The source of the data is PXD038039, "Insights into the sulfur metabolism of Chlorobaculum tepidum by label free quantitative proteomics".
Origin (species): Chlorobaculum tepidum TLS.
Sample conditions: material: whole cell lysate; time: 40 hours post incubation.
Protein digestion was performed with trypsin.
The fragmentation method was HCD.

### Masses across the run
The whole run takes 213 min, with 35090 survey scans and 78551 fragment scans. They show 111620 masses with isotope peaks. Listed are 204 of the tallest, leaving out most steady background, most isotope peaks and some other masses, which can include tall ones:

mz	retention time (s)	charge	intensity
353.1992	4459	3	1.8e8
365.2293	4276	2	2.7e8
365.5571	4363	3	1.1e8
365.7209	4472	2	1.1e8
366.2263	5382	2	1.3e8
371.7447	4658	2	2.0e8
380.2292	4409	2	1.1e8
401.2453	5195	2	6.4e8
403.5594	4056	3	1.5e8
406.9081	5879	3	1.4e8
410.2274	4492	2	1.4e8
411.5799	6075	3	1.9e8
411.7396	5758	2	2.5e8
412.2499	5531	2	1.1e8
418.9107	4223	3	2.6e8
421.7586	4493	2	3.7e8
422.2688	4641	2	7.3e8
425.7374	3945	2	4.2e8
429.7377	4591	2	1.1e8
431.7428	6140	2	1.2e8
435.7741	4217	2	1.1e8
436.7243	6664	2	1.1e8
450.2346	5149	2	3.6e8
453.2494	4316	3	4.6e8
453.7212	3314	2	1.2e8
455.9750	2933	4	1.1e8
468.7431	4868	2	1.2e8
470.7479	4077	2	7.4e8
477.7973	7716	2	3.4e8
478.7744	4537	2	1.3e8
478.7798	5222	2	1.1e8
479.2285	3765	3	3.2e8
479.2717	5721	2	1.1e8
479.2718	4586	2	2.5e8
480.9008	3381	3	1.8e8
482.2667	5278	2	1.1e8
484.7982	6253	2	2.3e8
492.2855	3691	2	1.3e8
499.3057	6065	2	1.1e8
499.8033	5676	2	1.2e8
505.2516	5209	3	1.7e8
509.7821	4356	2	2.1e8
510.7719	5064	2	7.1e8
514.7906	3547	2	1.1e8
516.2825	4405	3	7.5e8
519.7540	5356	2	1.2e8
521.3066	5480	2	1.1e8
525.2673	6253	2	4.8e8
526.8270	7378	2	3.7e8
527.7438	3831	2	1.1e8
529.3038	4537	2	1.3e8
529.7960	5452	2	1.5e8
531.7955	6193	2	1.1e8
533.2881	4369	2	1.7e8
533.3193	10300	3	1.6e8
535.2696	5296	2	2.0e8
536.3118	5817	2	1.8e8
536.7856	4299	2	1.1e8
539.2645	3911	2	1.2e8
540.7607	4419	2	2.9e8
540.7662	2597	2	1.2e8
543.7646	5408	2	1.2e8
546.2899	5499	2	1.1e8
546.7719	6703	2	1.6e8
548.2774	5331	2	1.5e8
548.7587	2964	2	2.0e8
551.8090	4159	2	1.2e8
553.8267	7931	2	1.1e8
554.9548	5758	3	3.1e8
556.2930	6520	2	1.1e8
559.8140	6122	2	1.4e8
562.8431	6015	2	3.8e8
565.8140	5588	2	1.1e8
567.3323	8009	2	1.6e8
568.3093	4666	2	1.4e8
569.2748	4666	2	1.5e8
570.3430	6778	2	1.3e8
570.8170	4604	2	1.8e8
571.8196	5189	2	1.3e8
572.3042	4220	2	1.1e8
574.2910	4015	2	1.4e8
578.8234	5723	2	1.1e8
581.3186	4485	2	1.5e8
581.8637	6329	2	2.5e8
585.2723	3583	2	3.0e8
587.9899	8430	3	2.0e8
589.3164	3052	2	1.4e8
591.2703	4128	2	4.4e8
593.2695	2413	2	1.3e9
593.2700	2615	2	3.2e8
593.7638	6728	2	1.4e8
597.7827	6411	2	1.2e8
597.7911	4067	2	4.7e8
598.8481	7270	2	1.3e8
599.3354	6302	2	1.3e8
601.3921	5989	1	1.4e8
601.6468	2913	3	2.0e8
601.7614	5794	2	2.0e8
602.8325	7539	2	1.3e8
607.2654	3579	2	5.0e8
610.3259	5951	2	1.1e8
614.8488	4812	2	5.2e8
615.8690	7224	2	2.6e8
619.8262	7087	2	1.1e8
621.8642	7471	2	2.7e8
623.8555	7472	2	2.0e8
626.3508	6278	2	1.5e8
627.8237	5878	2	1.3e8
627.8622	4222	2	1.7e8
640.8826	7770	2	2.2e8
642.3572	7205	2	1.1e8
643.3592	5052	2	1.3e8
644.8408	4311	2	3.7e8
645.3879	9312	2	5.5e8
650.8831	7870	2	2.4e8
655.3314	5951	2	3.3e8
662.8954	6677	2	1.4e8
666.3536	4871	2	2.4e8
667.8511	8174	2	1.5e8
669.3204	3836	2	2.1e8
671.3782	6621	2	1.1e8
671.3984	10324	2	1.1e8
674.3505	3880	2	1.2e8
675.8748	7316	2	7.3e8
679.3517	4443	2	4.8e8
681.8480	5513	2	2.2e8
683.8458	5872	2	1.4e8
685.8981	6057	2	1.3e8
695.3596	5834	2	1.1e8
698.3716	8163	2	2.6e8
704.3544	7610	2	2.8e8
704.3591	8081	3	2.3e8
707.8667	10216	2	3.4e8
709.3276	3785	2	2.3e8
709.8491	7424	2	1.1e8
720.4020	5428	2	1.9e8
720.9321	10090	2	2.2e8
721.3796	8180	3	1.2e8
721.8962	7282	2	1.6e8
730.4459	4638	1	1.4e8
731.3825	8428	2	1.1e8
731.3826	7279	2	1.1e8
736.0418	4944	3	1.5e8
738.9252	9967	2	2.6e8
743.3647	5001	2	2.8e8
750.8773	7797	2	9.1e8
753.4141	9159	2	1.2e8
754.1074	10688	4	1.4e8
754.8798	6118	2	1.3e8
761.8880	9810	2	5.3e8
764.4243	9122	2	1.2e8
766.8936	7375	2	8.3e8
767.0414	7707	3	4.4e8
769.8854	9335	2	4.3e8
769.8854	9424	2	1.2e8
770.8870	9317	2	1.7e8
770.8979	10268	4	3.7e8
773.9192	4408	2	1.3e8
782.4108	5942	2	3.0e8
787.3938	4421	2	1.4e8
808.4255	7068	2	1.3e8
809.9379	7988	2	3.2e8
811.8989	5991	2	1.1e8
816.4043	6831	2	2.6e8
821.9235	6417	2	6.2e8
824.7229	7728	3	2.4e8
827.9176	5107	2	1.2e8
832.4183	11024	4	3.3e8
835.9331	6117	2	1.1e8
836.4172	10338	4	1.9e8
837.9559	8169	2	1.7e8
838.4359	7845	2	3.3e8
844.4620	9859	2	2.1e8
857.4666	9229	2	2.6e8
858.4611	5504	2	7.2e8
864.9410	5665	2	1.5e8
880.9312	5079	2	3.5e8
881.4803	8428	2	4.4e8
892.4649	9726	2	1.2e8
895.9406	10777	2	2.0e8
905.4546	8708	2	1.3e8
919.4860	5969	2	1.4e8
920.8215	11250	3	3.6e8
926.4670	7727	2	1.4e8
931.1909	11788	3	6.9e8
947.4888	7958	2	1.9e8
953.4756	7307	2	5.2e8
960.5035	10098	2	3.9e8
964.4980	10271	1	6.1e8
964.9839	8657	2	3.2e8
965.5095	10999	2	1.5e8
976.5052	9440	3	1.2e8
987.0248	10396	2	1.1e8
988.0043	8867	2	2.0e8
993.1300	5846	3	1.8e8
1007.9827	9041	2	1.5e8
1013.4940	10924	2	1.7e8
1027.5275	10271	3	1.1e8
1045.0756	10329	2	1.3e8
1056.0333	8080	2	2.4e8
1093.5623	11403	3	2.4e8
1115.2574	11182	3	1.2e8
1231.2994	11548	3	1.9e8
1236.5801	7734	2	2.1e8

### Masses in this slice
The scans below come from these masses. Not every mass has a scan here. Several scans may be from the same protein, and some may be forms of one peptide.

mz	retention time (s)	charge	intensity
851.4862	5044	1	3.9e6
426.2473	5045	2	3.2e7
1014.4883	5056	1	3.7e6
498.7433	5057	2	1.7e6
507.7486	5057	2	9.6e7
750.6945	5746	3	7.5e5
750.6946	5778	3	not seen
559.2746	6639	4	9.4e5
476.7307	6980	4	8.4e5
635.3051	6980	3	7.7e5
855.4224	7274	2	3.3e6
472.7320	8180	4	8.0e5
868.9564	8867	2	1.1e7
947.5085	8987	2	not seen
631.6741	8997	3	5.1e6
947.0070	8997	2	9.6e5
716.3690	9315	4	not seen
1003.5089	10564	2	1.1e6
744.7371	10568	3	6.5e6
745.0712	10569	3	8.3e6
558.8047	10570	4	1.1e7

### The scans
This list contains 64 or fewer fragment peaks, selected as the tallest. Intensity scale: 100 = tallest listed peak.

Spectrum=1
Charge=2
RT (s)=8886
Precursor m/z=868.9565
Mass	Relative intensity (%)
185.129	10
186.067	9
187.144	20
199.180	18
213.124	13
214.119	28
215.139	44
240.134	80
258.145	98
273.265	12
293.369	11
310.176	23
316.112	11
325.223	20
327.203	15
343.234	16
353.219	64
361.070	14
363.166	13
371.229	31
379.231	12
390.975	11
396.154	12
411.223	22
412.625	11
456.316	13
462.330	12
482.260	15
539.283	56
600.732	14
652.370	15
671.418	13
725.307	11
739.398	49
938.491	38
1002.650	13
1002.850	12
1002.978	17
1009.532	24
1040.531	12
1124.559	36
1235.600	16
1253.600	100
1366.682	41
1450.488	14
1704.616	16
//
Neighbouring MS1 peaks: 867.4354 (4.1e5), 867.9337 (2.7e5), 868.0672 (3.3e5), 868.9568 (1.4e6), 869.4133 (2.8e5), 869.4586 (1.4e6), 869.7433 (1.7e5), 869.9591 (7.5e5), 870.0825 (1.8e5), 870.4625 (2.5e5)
Peptide call: GVTLIEDAAQSLGATYK, 0.99
Ion assignments:
| m/z | ion |
|---|---|
| 1253.600 | y12 |
| 258.145 | b3 |
| 240.134 | b3-H2O |
| 353.219 | b4-H2O |
| 539.283 | y5 |
| 739.398 | y7 |
| 215.139 | int(TL) |
| 1366.682 | y13 |
| 938.491 | y9 |
| 1124.559 | y11 |
| 371.229 | b4 |
| 1009.532 | y10 |
| 310.176 | y2 |
| 411.223 | y3 |
| 187.144 | int(TL-CO) |
| 1235.600 | y12-H2O |
| 343.234 | a4 |
| 652.370 | y6 |
| 482.260 | y4 |
| 316.112 | int(EDA) |

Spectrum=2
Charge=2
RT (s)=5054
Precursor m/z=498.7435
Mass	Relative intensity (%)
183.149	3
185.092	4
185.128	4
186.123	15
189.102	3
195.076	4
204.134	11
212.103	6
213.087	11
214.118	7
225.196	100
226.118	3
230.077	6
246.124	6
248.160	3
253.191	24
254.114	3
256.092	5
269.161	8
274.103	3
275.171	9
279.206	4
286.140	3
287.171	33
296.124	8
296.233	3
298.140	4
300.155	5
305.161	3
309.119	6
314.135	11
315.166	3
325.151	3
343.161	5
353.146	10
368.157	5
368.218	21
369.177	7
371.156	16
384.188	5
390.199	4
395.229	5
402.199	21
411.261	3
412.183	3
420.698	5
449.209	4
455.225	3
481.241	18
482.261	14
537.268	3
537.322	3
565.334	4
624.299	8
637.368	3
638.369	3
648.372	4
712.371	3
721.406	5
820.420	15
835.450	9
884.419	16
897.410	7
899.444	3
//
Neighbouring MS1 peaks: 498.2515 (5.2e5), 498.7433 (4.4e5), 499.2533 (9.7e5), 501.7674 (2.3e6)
Peptide call: VGS[Dehydrated]FSFDAGK, 0.40
Ion assignments:
| m/z | ion |
|---|---|
| 186.123 | y2-H2O |
| 204.134 | y2 |
| 275.171 | y3 |
| 624.299 | y6 |
| 897.410 | y9 |
| 420.698 | y8^2+ |
| 390.199 | y4 |
| 449.209 | y9^2+ |
| 226.118 | b3 |
| 537.268 | y5 |
| 412.183 | y8-NH3^2+ |

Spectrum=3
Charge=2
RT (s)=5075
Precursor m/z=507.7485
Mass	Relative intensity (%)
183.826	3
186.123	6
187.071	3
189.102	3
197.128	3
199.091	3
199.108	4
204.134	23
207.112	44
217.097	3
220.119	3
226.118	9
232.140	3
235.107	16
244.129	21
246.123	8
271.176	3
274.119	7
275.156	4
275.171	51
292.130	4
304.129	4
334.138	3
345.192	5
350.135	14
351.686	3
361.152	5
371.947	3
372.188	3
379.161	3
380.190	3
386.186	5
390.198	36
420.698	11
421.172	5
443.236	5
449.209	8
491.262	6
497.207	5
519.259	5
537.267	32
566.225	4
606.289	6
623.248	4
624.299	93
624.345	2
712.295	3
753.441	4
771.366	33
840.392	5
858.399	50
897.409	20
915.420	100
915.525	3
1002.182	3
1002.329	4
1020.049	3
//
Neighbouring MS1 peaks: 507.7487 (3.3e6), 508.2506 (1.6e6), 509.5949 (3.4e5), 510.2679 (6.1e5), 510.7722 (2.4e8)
Peptide call: VGSFSFDAGK, 0.99
Ion assignments:
| m/z | ion |
|---|---|
| 915.420 | y9 |
| 624.299 | y6 |
| 275.171 | y3 |
| 858.399 | y8 |
| 207.112 | int(SF-CO) |
| 390.198 | y4 |
| 771.366 | y7 |
| 537.267 | y5 |
| 204.134 | y2 |
| 244.129 | b3 |
| 897.409 | y9-H2O |
| 235.107 | int(SF) |
| 350.135 | int(SFD) |
| 420.698 | y8-H2O^2+ |
| 226.118 | b3-H2O |
| 449.209 | y9-H2O^2+ |
| 274.119 | int(GSF-H2O) |
| 606.289 | y6-H2O |
| 186.123 | y2-H2O |
| 421.172 | int(SFDA) |
| 386.186 | y7^2+ |
| 840.392 | y8-H2O |
| 519.259 | y5-H2O |
| 292.130 | int(GSF) |
| 379.161 | int(GSFS) |
| 372.188 | y4-H2O |
| 217.097 | int(SF-H2O) |
| 187.071 | int(DA) |
| 334.138 | int(FDA) |

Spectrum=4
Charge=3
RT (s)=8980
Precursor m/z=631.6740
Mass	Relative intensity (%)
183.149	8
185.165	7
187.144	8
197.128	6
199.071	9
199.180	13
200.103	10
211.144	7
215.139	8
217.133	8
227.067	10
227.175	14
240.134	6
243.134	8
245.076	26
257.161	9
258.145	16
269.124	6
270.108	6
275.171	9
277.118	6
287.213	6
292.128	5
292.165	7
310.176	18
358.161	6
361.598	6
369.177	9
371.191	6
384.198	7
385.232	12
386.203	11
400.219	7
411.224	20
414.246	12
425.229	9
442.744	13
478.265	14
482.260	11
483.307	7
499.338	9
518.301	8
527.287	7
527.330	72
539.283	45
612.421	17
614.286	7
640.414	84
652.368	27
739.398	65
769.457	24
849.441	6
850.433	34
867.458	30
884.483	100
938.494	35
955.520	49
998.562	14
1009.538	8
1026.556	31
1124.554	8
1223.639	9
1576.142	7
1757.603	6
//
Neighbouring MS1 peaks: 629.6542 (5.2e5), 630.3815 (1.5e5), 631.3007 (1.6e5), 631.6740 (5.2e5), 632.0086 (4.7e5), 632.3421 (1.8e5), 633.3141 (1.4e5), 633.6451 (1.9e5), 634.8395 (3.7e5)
Compared with scan 1, this peptide measures about 156.10 Da heavier. Recurring here: that scan's y3, y4, y5, y6, y7, y9, y10 and y11. Shifted by that mass: that scan's b3 to 414.246 (b4 here), b4 to 527.330 (b5 here).
Peptide call: RGVTLIEDAAQSLGATYK, 0.99
Ion assignments:
| m/z | ion |
|---|---|
| 884.483 | b8 |
| 640.414 | b6 |
| 527.330 | b5 |
| 739.398 | y7 |
| 955.520 | b9 |
| 539.283 | y5 |
| 938.494 | y9 |
| 850.433 | y8-NH3 |
| 1026.556 | b10 |
| 867.458 | y8 |
| 652.368 | y6 |
| 245.076 | int(ED) |
| 769.457 | b7 |
| 411.224 | y3 |
| 310.176 | y2 |
| 612.421 | a6 |
| 258.145 | int(GVT) |
| 478.265 | b9^2+ |
| 998.562 | a10 |
| 227.175 | int(LI) |
| 199.180 | int(LI-CO) |
| 442.744 | b8^2+ |
| 414.246 | b4 |
| 385.232 | b7^2+ |
| 386.203 | int(QSLG) |
| 482.260 | y4 |
| 227.067 | int(ED-H2O) |
| 200.103 | int(AQ) |
| 425.229 | y8-H2O^2+ |
| 499.338 | a5 |
| 1223.639 | b12-H2O |
| 1124.554 | y11 |
| 1009.538 | y10 |
| 187.144 | int(TL-CO) |
| 243.134 | int(IE) |
| 215.139 | int(TL) |
| 292.165 | y2-H2O |
| 400.219 | int(AQSL) |
| 849.441 | y8-H2O |
| 240.134 | int(GVT-H2O) |
| 358.161 | int(IED) |
| 197.128 | int(TL-H2O) |

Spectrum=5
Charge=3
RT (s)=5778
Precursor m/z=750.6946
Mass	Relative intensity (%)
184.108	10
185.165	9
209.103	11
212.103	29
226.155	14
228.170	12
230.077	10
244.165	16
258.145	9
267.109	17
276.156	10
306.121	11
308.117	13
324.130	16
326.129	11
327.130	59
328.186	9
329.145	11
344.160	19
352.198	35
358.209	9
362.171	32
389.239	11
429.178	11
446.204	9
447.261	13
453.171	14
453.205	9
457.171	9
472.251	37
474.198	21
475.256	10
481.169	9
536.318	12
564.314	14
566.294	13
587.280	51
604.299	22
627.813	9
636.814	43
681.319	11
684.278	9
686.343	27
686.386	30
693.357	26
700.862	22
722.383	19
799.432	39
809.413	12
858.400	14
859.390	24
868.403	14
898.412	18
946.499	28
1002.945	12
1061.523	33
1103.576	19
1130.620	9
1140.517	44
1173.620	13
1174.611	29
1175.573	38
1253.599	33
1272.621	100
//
Peptide call: TLHVGEGGM[Oxidation]VITDDKDIYDR, 0.90
Ion assignments:
| m/z | ion |
|---|---|
| 1140.517 | y9 |
| 352.198 | b3 |
| 1253.599 | y10 |
| 898.412 | b9 |
| 566.294 | y4 |
| 809.413 | y6 |
| 681.319 | y5 |
| 453.205 | y3 |

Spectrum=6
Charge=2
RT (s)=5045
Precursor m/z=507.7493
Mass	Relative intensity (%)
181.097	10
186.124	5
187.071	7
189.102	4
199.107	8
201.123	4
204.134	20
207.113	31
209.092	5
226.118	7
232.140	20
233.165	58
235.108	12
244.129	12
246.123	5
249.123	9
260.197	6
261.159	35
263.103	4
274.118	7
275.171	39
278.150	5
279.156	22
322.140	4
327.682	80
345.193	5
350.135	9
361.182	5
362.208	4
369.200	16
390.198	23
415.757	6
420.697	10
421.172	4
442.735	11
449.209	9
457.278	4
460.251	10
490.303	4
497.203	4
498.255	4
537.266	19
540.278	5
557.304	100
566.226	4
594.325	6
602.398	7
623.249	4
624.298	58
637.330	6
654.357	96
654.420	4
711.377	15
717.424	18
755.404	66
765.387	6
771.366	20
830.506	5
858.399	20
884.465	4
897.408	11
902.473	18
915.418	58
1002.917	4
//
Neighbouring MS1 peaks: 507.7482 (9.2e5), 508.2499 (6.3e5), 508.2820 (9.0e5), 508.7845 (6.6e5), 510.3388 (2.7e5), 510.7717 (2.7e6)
Same precursor as scan 3. The peaks in common include scan 3's y2, y3, y4, y5, y6, y7, y8 and y9.
Peptide call: VGSFSFDAGK, 0.99
Ion assignments:
| m/z | ion |
|---|---|
| 624.298 | y6 |
| 915.418 | y9 |
| 275.171 | y3 |
| 390.198 | y4 |
| 858.399 | y8 |
| 204.134 | y2 |
| 771.366 | y7 |
| 537.266 | y5 |
| 244.129 | b3 |
| 897.408 | y9-H2O |
| 420.697 | y8-H2O^2+ |
| 350.135 | int(SFD) |
| 449.209 | y9-H2O^2+ |
| 226.118 | b3-H2O |
| 186.124 | y2-H2O |
| 421.172 | int(SFDA) |
| 322.140 | int(SFS) |
| 497.203 | int(FSFD) |
Likely interfering peptide: IFTPPVEGR [z=2] - y2 232.140, b2 261.159, y3 361.182, b3 362.208, y4 460.251, y5 557.304, y6 654.357, y7 755.404, y8 902.473

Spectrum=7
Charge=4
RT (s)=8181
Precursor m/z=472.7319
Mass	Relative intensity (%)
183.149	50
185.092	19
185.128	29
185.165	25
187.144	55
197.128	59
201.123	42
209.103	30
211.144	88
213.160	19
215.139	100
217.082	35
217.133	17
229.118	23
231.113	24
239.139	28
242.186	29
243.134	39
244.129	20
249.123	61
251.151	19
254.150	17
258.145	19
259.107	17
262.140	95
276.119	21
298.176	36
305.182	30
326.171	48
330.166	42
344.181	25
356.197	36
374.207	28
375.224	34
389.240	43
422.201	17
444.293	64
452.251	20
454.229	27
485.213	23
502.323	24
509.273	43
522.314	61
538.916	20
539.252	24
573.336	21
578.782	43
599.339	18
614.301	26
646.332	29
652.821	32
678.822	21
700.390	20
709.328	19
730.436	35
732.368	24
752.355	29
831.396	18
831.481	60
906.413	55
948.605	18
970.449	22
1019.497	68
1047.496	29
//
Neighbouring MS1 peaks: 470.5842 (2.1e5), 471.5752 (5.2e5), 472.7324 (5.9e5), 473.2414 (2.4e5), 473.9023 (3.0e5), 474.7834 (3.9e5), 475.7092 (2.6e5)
Peptide call: AALEFEAHLMEHGFGTK, 0.99
Ion assignments:
| m/z | ion |
|---|---|
| 1019.497 | y9 |
| 906.413 | y8 |
| 578.782 | y10^2+ |
| 509.273 | y5 |
| 305.182 | y3 |
| 752.355 | y13^2+ |
| 646.332 | y6 |
| 614.301 | y11^2+ |
| 678.822 | y12^2+ |
| 452.251 | y4 |

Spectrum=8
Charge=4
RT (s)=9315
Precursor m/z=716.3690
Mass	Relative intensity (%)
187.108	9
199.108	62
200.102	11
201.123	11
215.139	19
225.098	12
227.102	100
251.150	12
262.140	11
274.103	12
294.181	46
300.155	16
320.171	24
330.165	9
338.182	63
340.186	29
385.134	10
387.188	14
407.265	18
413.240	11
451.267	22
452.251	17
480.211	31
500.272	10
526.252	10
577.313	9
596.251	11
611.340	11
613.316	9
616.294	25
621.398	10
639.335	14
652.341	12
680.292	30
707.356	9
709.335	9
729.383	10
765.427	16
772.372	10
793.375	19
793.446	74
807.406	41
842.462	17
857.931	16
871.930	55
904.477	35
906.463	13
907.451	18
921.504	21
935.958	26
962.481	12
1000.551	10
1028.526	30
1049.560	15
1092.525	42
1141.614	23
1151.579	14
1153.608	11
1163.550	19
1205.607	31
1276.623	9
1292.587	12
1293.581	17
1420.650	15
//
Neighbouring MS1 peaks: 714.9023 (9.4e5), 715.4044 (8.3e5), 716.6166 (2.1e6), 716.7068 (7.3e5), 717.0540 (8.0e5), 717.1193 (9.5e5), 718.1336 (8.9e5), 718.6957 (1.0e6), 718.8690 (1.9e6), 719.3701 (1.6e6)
Peptide call: ISHLSNLTMRPFTDEAGAQGDTLIFK, 0.99
Ion assignments:
| m/z | ion |
|---|---|
| 793.446 | y7 |
| 338.182 | b3 |
| 871.930 | b15^2+ |
| 294.181 | y2 |
| 807.406 | b14^2+ |
| 904.477 | y8-NH3 |
| 935.958 | b17^2+ |
| 320.171 | b3-H2O |
| 451.267 | b4 |
| 921.504 | y8 |
| 215.139 | int(LT) |
| 1163.550 | b22-NH3^2+ |
| 907.451 | b16^2+ |
| 407.265 | y3 |
| 452.251 | y8-H2O^2+ |
| 765.427 | b7 |
| 1049.560 | y10 |
| 387.188 | int(GDTL) |
| 251.150 | int(HL) |
| 225.098 | int(SH) |
| 652.341 | b6 |
| 274.103 | int(GDT) |
| 962.481 | b18-H2O^2+ |
| 1153.608 | b10 |
| 200.102 | int(AQ) |
| 201.123 | b2 |
| 621.398 | y5 |
| 577.313 | b10^2+ |
| 1276.623 | b24-NH3^2+ |
| 330.165 | int(DTL) |

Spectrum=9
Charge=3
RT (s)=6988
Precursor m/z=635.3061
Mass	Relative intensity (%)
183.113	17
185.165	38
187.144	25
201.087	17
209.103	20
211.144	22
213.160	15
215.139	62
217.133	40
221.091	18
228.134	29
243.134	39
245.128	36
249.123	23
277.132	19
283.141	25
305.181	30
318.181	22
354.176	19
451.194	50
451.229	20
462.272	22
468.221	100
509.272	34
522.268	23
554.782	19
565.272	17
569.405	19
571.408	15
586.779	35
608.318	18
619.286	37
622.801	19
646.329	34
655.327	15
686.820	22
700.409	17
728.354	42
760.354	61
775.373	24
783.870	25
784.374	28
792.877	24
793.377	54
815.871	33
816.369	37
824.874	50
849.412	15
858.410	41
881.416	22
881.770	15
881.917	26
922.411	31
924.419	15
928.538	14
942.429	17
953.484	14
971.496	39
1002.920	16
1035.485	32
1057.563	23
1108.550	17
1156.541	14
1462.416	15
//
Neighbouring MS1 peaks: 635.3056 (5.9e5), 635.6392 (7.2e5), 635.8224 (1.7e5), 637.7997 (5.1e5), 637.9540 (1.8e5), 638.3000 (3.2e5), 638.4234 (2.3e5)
Relative to scan 7, this peptide measures about 16.00 Da heavier. Recurring here: that scan's y3, y5 and y6. Shifted by that mass, divided by the ion's charge: scan 7's y8 to 922.411, y9 to 1035.485, y10^2+ to 586.779, y12^2+ to 686.820, y13^2+ to 760.354.
Peptide call: AALEFEAHLM[Oxidation]EHGFGTK, 0.99
Ion assignments:
| m/z | ion |
|---|---|
| 760.354 | y13^2+ |
| 824.874 | y14^2+ |
| 728.354 | y13-CH4SO^2+ |
| 858.410 | y8-CH4SO |
| 971.496 | y9-CH4SO |
| 816.369 | y14-NH3^2+ |
| 586.779 | y10^2+ |
| 646.329 | y6 |
| 509.272 | y5 |
| 815.871 | y14-H2O^2+ |
| 1035.485 | y9 |
| 922.411 | y8 |
| 305.181 | y3 |
| 881.917 | y15^2+ isotope |
| 792.877 | y14-CH4SO^2+ |
| 775.373 | y7 |
| 686.820 | y12^2+ |
| 881.416 | y15^2+ |
| 451.229 | int(EAHL) |
| 554.782 | y10-CH4SO^2+ |
| 565.272 | b10^2+ |
| 1108.550 | y10-CH4SO |
| 849.412 | y15-CH4SO^2+ |

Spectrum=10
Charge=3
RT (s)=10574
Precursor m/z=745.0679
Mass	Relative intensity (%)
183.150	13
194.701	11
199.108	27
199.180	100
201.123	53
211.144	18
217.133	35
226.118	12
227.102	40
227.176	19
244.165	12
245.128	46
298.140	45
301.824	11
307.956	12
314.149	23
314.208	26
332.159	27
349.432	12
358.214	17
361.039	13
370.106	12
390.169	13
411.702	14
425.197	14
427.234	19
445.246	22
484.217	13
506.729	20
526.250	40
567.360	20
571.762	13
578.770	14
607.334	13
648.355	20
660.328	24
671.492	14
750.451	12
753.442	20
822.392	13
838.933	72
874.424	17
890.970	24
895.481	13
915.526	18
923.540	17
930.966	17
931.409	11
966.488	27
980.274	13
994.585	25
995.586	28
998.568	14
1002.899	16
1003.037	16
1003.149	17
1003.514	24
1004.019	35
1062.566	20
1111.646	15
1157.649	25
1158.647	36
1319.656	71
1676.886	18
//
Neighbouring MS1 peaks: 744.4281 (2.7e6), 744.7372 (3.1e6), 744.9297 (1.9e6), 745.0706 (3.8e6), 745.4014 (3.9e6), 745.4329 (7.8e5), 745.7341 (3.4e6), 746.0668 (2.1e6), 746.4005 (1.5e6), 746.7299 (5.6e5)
Peptide call: ILPEAIDWHYAAVWGHLLK selected as M+1, 0.80
Ion assignments:
| m/z | ion |
|---|---|
| 199.180 | a2 |
| 1158.647 | y10 isotope |
| 1004.019 | y17^2+ isotope |
| 995.586 | y9 isotope |
| 994.585 | y9 |
| 1157.649 | y10 |
| 1003.514 | y17^2+ |
| 753.442 | y6 |
| 567.360 | y5 |
| 227.176 | b2 |
| 923.540 | y8 |

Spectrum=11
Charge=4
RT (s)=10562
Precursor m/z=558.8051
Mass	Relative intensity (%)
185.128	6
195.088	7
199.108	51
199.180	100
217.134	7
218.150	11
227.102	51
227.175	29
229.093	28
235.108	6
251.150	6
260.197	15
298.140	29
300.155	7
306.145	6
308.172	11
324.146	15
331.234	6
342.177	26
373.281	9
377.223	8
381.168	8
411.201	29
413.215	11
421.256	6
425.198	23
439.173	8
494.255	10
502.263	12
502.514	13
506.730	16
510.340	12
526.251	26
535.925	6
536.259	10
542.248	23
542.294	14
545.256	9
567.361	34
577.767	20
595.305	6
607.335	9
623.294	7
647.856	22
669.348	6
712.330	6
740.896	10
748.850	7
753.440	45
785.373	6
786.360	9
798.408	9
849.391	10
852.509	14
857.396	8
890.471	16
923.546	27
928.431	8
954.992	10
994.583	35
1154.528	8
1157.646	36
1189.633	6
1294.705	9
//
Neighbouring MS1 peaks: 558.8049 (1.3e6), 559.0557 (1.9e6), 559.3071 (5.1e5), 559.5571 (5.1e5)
Peptide call: ILPEAIDWHYAAVWGHLLK, 0.99
Ion assignments:
| m/z | ion |
|---|---|
| 199.180 | a2 |
| 199.108 | int(PE-CO) |
| 227.102 | int(PE) |
| 753.440 | y6 |
| 1157.646 | y10 |
| 994.583 | y9 |
| 567.361 | y5 |
| 227.175 | b2 |
| 298.140 | int(PEA) |
| 923.546 | y8 |
| 526.251 | int(PEAID) |
| 647.856 | y11^2+ |
| 890.471 | y15^2+ |
| 324.146 | int(WH) |
| 260.197 | y2 |
| 852.509 | y7 |
| 502.514 | y17^4+ isotope |
| 510.340 | y4 |
| 502.263 | y17^4+ |
| 308.172 | int(GHL) |
| 740.896 | y12^2+ |
| 954.992 | y16^2+ |
| 373.281 | y3 |
| 1294.705 | y11 |
| 798.408 | y13^2+ |
| 377.223 | y6^2+ |
| 381.168 | int(WGH) |
| 439.173 | int(DWH) |
| 195.088 | int(GH) |
| 300.155 | int(AID) |
| 421.256 | int(GHLL) |
| 251.150 | int(HL) |
| 669.348 | y17^3+ |
| 712.330 | int(PEAIDW) |
| 185.128 | int(AI) |
| 235.108 | int(YA) |
| 306.145 | int(YAA) |

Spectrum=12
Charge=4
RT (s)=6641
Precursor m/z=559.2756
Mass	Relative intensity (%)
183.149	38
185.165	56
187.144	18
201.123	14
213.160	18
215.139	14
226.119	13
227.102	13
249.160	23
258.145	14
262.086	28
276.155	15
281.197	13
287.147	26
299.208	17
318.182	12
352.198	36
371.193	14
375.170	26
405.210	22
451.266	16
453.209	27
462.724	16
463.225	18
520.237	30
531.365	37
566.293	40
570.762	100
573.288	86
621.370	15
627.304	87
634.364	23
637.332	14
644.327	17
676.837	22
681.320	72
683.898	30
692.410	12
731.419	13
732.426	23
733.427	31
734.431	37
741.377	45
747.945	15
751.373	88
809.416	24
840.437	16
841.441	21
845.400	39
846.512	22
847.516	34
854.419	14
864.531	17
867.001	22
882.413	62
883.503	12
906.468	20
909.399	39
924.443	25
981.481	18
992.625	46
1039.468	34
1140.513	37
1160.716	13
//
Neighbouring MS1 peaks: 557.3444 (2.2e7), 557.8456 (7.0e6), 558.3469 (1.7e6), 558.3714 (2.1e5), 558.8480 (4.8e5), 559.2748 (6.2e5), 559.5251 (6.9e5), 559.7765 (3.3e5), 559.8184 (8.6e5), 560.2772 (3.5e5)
Relative to scan 5, this peptide measures about 15.99 Da lighter. Shared peaks include that scan's b3, y3, y4, y5, y6 and y9. Moved by the same mass: scan 5's b9 to 882.413.
Peptide call: TLHVGEGGMVITDDKDIYDR, 0.99
Ion assignments:
| m/z | ion |
|---|---|
| 570.762 | y9^2+ |
| 751.373 | b8 |
| 627.304 | y10^2+ |
| 681.320 | y5 |
| 882.413 | b9 |
| 185.165 | int(VI-CO) |
| 566.293 | y4 |
| 1140.513 | y9 |
| 352.198 | b3 |
| 1039.468 | y8 |
| 520.237 | y8^2+ |
| 453.209 | y3 |
| 924.443 | y7 |
| 809.416 | y6 |
| 676.837 | y11^2+ |
| 405.210 | y6^2+ |
| 187.144 | a2 |
| 981.481 | b10 |
| 213.160 | int(VI) |
| 463.225 | y7^2+ isotope |
| 451.266 | b4 |
| 462.724 | y7^2+ |
| 854.419 | a9 |
| 637.332 | b6 |
| 215.139 | b2 |
Likely interfering peptide: M[Oxidation]NLKPLADRVIVKPAPAEEK [z=4] - b2 262.086, y2 276.155, b3 375.170, y5 573.288, y6 644.327, y7 741.377

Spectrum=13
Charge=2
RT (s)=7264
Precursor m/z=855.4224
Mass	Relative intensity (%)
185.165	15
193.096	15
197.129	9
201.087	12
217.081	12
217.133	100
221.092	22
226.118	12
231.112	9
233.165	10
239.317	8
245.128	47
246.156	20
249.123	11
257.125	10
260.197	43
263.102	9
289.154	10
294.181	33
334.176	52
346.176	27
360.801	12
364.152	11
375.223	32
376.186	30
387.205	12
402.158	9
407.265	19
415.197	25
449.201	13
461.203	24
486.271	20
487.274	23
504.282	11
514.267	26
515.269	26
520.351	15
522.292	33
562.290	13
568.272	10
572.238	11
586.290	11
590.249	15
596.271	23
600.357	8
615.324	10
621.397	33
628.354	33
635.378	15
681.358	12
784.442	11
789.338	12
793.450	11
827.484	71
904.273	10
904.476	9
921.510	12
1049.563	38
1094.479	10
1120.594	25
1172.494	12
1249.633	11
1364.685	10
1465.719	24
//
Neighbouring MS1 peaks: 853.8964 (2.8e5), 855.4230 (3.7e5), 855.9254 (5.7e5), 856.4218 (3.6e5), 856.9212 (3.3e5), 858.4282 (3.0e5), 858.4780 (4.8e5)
Compared with scan 8, the neutral mass is about 1152.62 Da lighter. Shared peaks include that scan's y2, y3, y5, y7, y8 and y10.
Peptide call: PFTDEAGAQGDTLIFK, 0.99
Ion assignments:
| m/z | ion |
|---|---|
| 217.133 | a2 |
| 245.128 | b2 |
| 1049.563 | y10 |
| 294.181 | y2 |
| 621.397 | y5 |
| 346.176 | b3 |
| 1120.594 | y11 |
| 1465.719 | y14 |
| 461.203 | b4 |
| 407.265 | y3 |
| 520.351 | y4 |
| 590.249 | b5 |
| 1172.494 | b12-H2O |
| 789.338 | b8 |
| 921.510 | y8 |
| 572.238 | b5-H2O |
| 364.152 | int(FTD) |
| 1249.633 | y12 |
| 793.450 | y7 |
| 1364.685 | y13 |
| 257.125 | int(GAQ) |
| 904.476 | y8-NH3 |

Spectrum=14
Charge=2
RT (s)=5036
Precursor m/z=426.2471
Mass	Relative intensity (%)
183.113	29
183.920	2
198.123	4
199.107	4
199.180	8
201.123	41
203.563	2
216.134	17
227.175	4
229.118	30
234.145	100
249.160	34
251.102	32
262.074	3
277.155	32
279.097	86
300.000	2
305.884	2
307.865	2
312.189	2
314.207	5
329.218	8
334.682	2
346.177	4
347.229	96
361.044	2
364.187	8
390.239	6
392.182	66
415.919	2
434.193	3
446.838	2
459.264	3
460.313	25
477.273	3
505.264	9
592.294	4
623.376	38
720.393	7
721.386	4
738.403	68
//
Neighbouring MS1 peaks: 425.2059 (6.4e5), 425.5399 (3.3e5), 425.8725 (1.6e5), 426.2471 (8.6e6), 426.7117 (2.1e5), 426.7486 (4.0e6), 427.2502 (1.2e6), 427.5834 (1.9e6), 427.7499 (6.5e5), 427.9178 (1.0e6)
Peptide call: IDYILSK, 0.99
Ion assignments:
| m/z | ion |
|---|---|
| 234.145 | y2 |
| 347.229 | y3 |
| 279.097 | int(DY) |
| 738.403 | y6 |
| 392.182 | b3 |
| 201.123 | a2 |
| 623.376 | y5 |
| 249.160 | int(YI-CO) |
| 251.102 | int(DY-CO) |
| 277.155 | int(YI) |
| 229.118 | b2 |
| 460.313 | y4 |
| 216.134 | y2-H2O |
| 505.264 | b4 |
| 364.187 | a3 |
| 199.180 | int(IL-CO) |
| 329.218 | y3-H2O |
| 720.393 | y6-H2O |
| 390.239 | int(YIL) |
| 314.207 | int(ILS) |
| 227.175 | int(IL) |
| 477.273 | a4 |
| 312.189 | y5^2+ |

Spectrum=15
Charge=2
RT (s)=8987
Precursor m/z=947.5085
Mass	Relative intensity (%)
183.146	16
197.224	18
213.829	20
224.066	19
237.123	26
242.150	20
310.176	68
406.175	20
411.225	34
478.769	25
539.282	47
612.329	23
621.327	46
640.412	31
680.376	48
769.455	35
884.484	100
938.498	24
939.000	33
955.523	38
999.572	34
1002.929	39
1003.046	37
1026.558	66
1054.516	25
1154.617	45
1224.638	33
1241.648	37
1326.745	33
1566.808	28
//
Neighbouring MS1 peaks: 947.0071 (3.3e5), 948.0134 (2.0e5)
Peptide call: RGVTLIEDAAQSLGATYK selected as M+1, 0.99
Ion assignments:
| m/z | ion |
|---|---|
| 884.484 | b8 |
| 310.176 | y2 |
| 1026.558 | b10 |
| 539.282 | y5 |
| 621.327 | b12^2+ |
| 1154.617 | b11 |
| 955.523 | b9 |
| 1241.648 | b12 |
| 769.455 | b7 |
| 411.225 | y3 |
| 640.412 | b6 |
| 1566.808 | b16-NH3 |
| 938.498 | y9 |
| 612.329 | b12-H2O^2+ |
| 242.150 | int(LGA) |

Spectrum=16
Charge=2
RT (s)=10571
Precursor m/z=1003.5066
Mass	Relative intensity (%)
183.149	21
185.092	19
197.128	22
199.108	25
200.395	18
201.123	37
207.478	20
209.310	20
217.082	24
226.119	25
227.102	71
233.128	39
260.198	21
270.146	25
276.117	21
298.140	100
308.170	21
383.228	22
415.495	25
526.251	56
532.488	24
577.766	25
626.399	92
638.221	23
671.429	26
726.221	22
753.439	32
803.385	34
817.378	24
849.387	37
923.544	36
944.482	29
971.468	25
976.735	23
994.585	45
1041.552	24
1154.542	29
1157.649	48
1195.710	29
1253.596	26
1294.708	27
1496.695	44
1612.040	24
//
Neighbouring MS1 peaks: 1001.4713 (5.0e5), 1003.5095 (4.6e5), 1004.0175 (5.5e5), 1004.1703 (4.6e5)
Relative to scan 11, the neutral mass is about 226.19 Da lighter. The peaks in common include scan 11's y2, y6, y8, y9, y10 and y11.
Peptide call: PEAIDWHYAAVWGHLLK, 0.90
Ion assignments:
| m/z | ion |
|---|---|
| 298.140 | b3 |
| 227.102 | b2 |
| 526.251 | b5 |
| 1157.649 | y10 |
| 994.585 | y9 |
| 1496.695 | b13 |
| 849.387 | b7 |
| 923.544 | y8 |
| 753.439 | y6 |
| 1294.708 | y11 |
| 1253.596 | b11 |
| 270.146 | a3 |
| 199.108 | a2 |
| 577.766 | b10^2+ |
| 817.378 | b14^2+ |
| 260.198 | y2 |
| 308.170 | int(GHL) |

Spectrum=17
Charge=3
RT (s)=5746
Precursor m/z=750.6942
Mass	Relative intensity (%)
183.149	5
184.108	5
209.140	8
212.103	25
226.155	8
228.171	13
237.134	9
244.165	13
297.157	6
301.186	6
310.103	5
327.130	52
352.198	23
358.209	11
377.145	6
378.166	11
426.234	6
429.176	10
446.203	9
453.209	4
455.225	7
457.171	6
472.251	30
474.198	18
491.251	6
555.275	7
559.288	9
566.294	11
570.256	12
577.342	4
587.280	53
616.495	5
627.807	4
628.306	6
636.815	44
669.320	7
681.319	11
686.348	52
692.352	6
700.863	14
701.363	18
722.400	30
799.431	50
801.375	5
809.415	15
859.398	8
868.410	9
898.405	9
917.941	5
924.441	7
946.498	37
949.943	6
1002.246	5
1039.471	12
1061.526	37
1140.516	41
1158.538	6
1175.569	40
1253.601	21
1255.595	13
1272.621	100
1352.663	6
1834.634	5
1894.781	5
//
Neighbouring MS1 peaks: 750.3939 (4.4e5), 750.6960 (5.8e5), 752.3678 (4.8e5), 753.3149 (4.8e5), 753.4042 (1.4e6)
The same precursor as scan 5. The peaks in common include scan 5's b3, b9, y3, y4, y5, y6, y9 and y10.
Peptide call: TLHVGEGGM[Oxidation]VITDDKDIYDR, 0.99
Ion assignments:
| m/z | ion |
|---|---|
| 1140.516 | y9 |
| 352.198 | b3 |
| 1253.601 | y10 |
| 809.415 | y6 |
| 1039.471 | y8 |
| 566.294 | y4 |
| 681.319 | y5 |
| 898.405 | b9 |
| 924.441 | y7 |
| 1352.663 | y11 |
| 949.943 | y17^2+ |
| 917.941 | y17-CH4SO^2+ |
| 453.209 | y3 |

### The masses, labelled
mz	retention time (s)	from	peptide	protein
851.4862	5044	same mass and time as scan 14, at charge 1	IDYILSK	DegT/DnrJ/EryC1/StrS family protein (Q8KDA3)
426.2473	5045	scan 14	IDYILSK	DegT/DnrJ/EryC1/StrS family protein (Q8KDA3)
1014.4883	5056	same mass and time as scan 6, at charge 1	VGSFSFDAGK	DegT/DnrJ/EryC1/StrS family protein (Q8KDA3)
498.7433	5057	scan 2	VGS[Dehydrated]FSFDAGK (only a guess)	DegT/DnrJ/EryC1/StrS family protein (Q8KDA3), if the peptide is right
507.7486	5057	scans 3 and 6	VGSFSFDAGK	DegT/DnrJ/EryC1/StrS family protein (Q8KDA3)
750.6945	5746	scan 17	TLHVGEGGM[Oxidation]VITDDKDIYDR	DegT/DnrJ/EryC1/StrS family protein (Q8KDA3)
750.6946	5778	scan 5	TLHVGEGGM[Oxidation]VITDDKDIYDR	DegT/DnrJ/EryC1/StrS family protein (Q8KDA3)
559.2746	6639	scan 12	TLHVGEGGMVITDDKDIYDR	DegT/DnrJ/EryC1/StrS family protein (Q8KDA3)
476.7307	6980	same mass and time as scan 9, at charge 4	AALEFEAHLM[Oxidation]EHGFGTK	DegT/DnrJ/EryC1/StrS family protein (Q8KDA3)
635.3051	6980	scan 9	AALEFEAHLM[Oxidation]EHGFGTK	DegT/DnrJ/EryC1/StrS family protein (Q8KDA3)
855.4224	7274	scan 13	PFTDEAGAQGDTLIFK	DegT/DnrJ/EryC1/StrS family protein (Q8KDA3)
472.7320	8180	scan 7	AALEFEAHLMEHGFGTK	DegT/DnrJ/EryC1/StrS family protein (Q8KDA3)
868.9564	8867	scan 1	GVTLIEDAAQSLGATYK	DegT/DnrJ/EryC1/StrS family protein (Q8KDA3)
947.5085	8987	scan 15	RGVTLIEDAAQSLGATYK selected as M+1	DegT/DnrJ/EryC1/StrS family protein (Q8KDA3)
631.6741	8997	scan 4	RGVTLIEDAAQSLGATYK	DegT/DnrJ/EryC1/StrS family protein (Q8KDA3)
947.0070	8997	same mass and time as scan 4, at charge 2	RGVTLIEDAAQSLGATYK	DegT/DnrJ/EryC1/StrS family protein (Q8KDA3)
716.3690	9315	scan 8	ISHLSNLTMRPFTDEAGAQGDTLIFK	DegT/DnrJ/EryC1/StrS family protein (Q8KDA3)
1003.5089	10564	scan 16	PEAIDWHYAAVWGHLLK	DegT/DnrJ/EryC1/StrS family protein (Q8KDA3)
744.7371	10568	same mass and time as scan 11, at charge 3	ILPEAIDWHYAAVWGHLLK	DegT/DnrJ/EryC1/StrS family protein (Q8KDA3)
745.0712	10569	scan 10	ILPEAIDWHYAAVWGHLLK selected as M+1 (uncertain)	DegT/DnrJ/EryC1/StrS family protein (Q8KDA3), if the peptide is right
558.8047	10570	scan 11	ILPEAIDWHYAAVWGHLLK	DegT/DnrJ/EryC1/StrS family protein (Q8KDA3)

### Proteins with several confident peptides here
- Scans 1, 3, 4, 5, 6, 7, 8, 9, 11, 12, 13, 14, 15, 16 and 17: 10 peptides of DegT/DnrJ/EryC1/StrS family protein (CT1151, Q8KDA3). These scans cover residues 146-163, 173-202, 248-254, 266-291 and 297-332 of its 385 residues. Scans 2 and 10 may belong here too.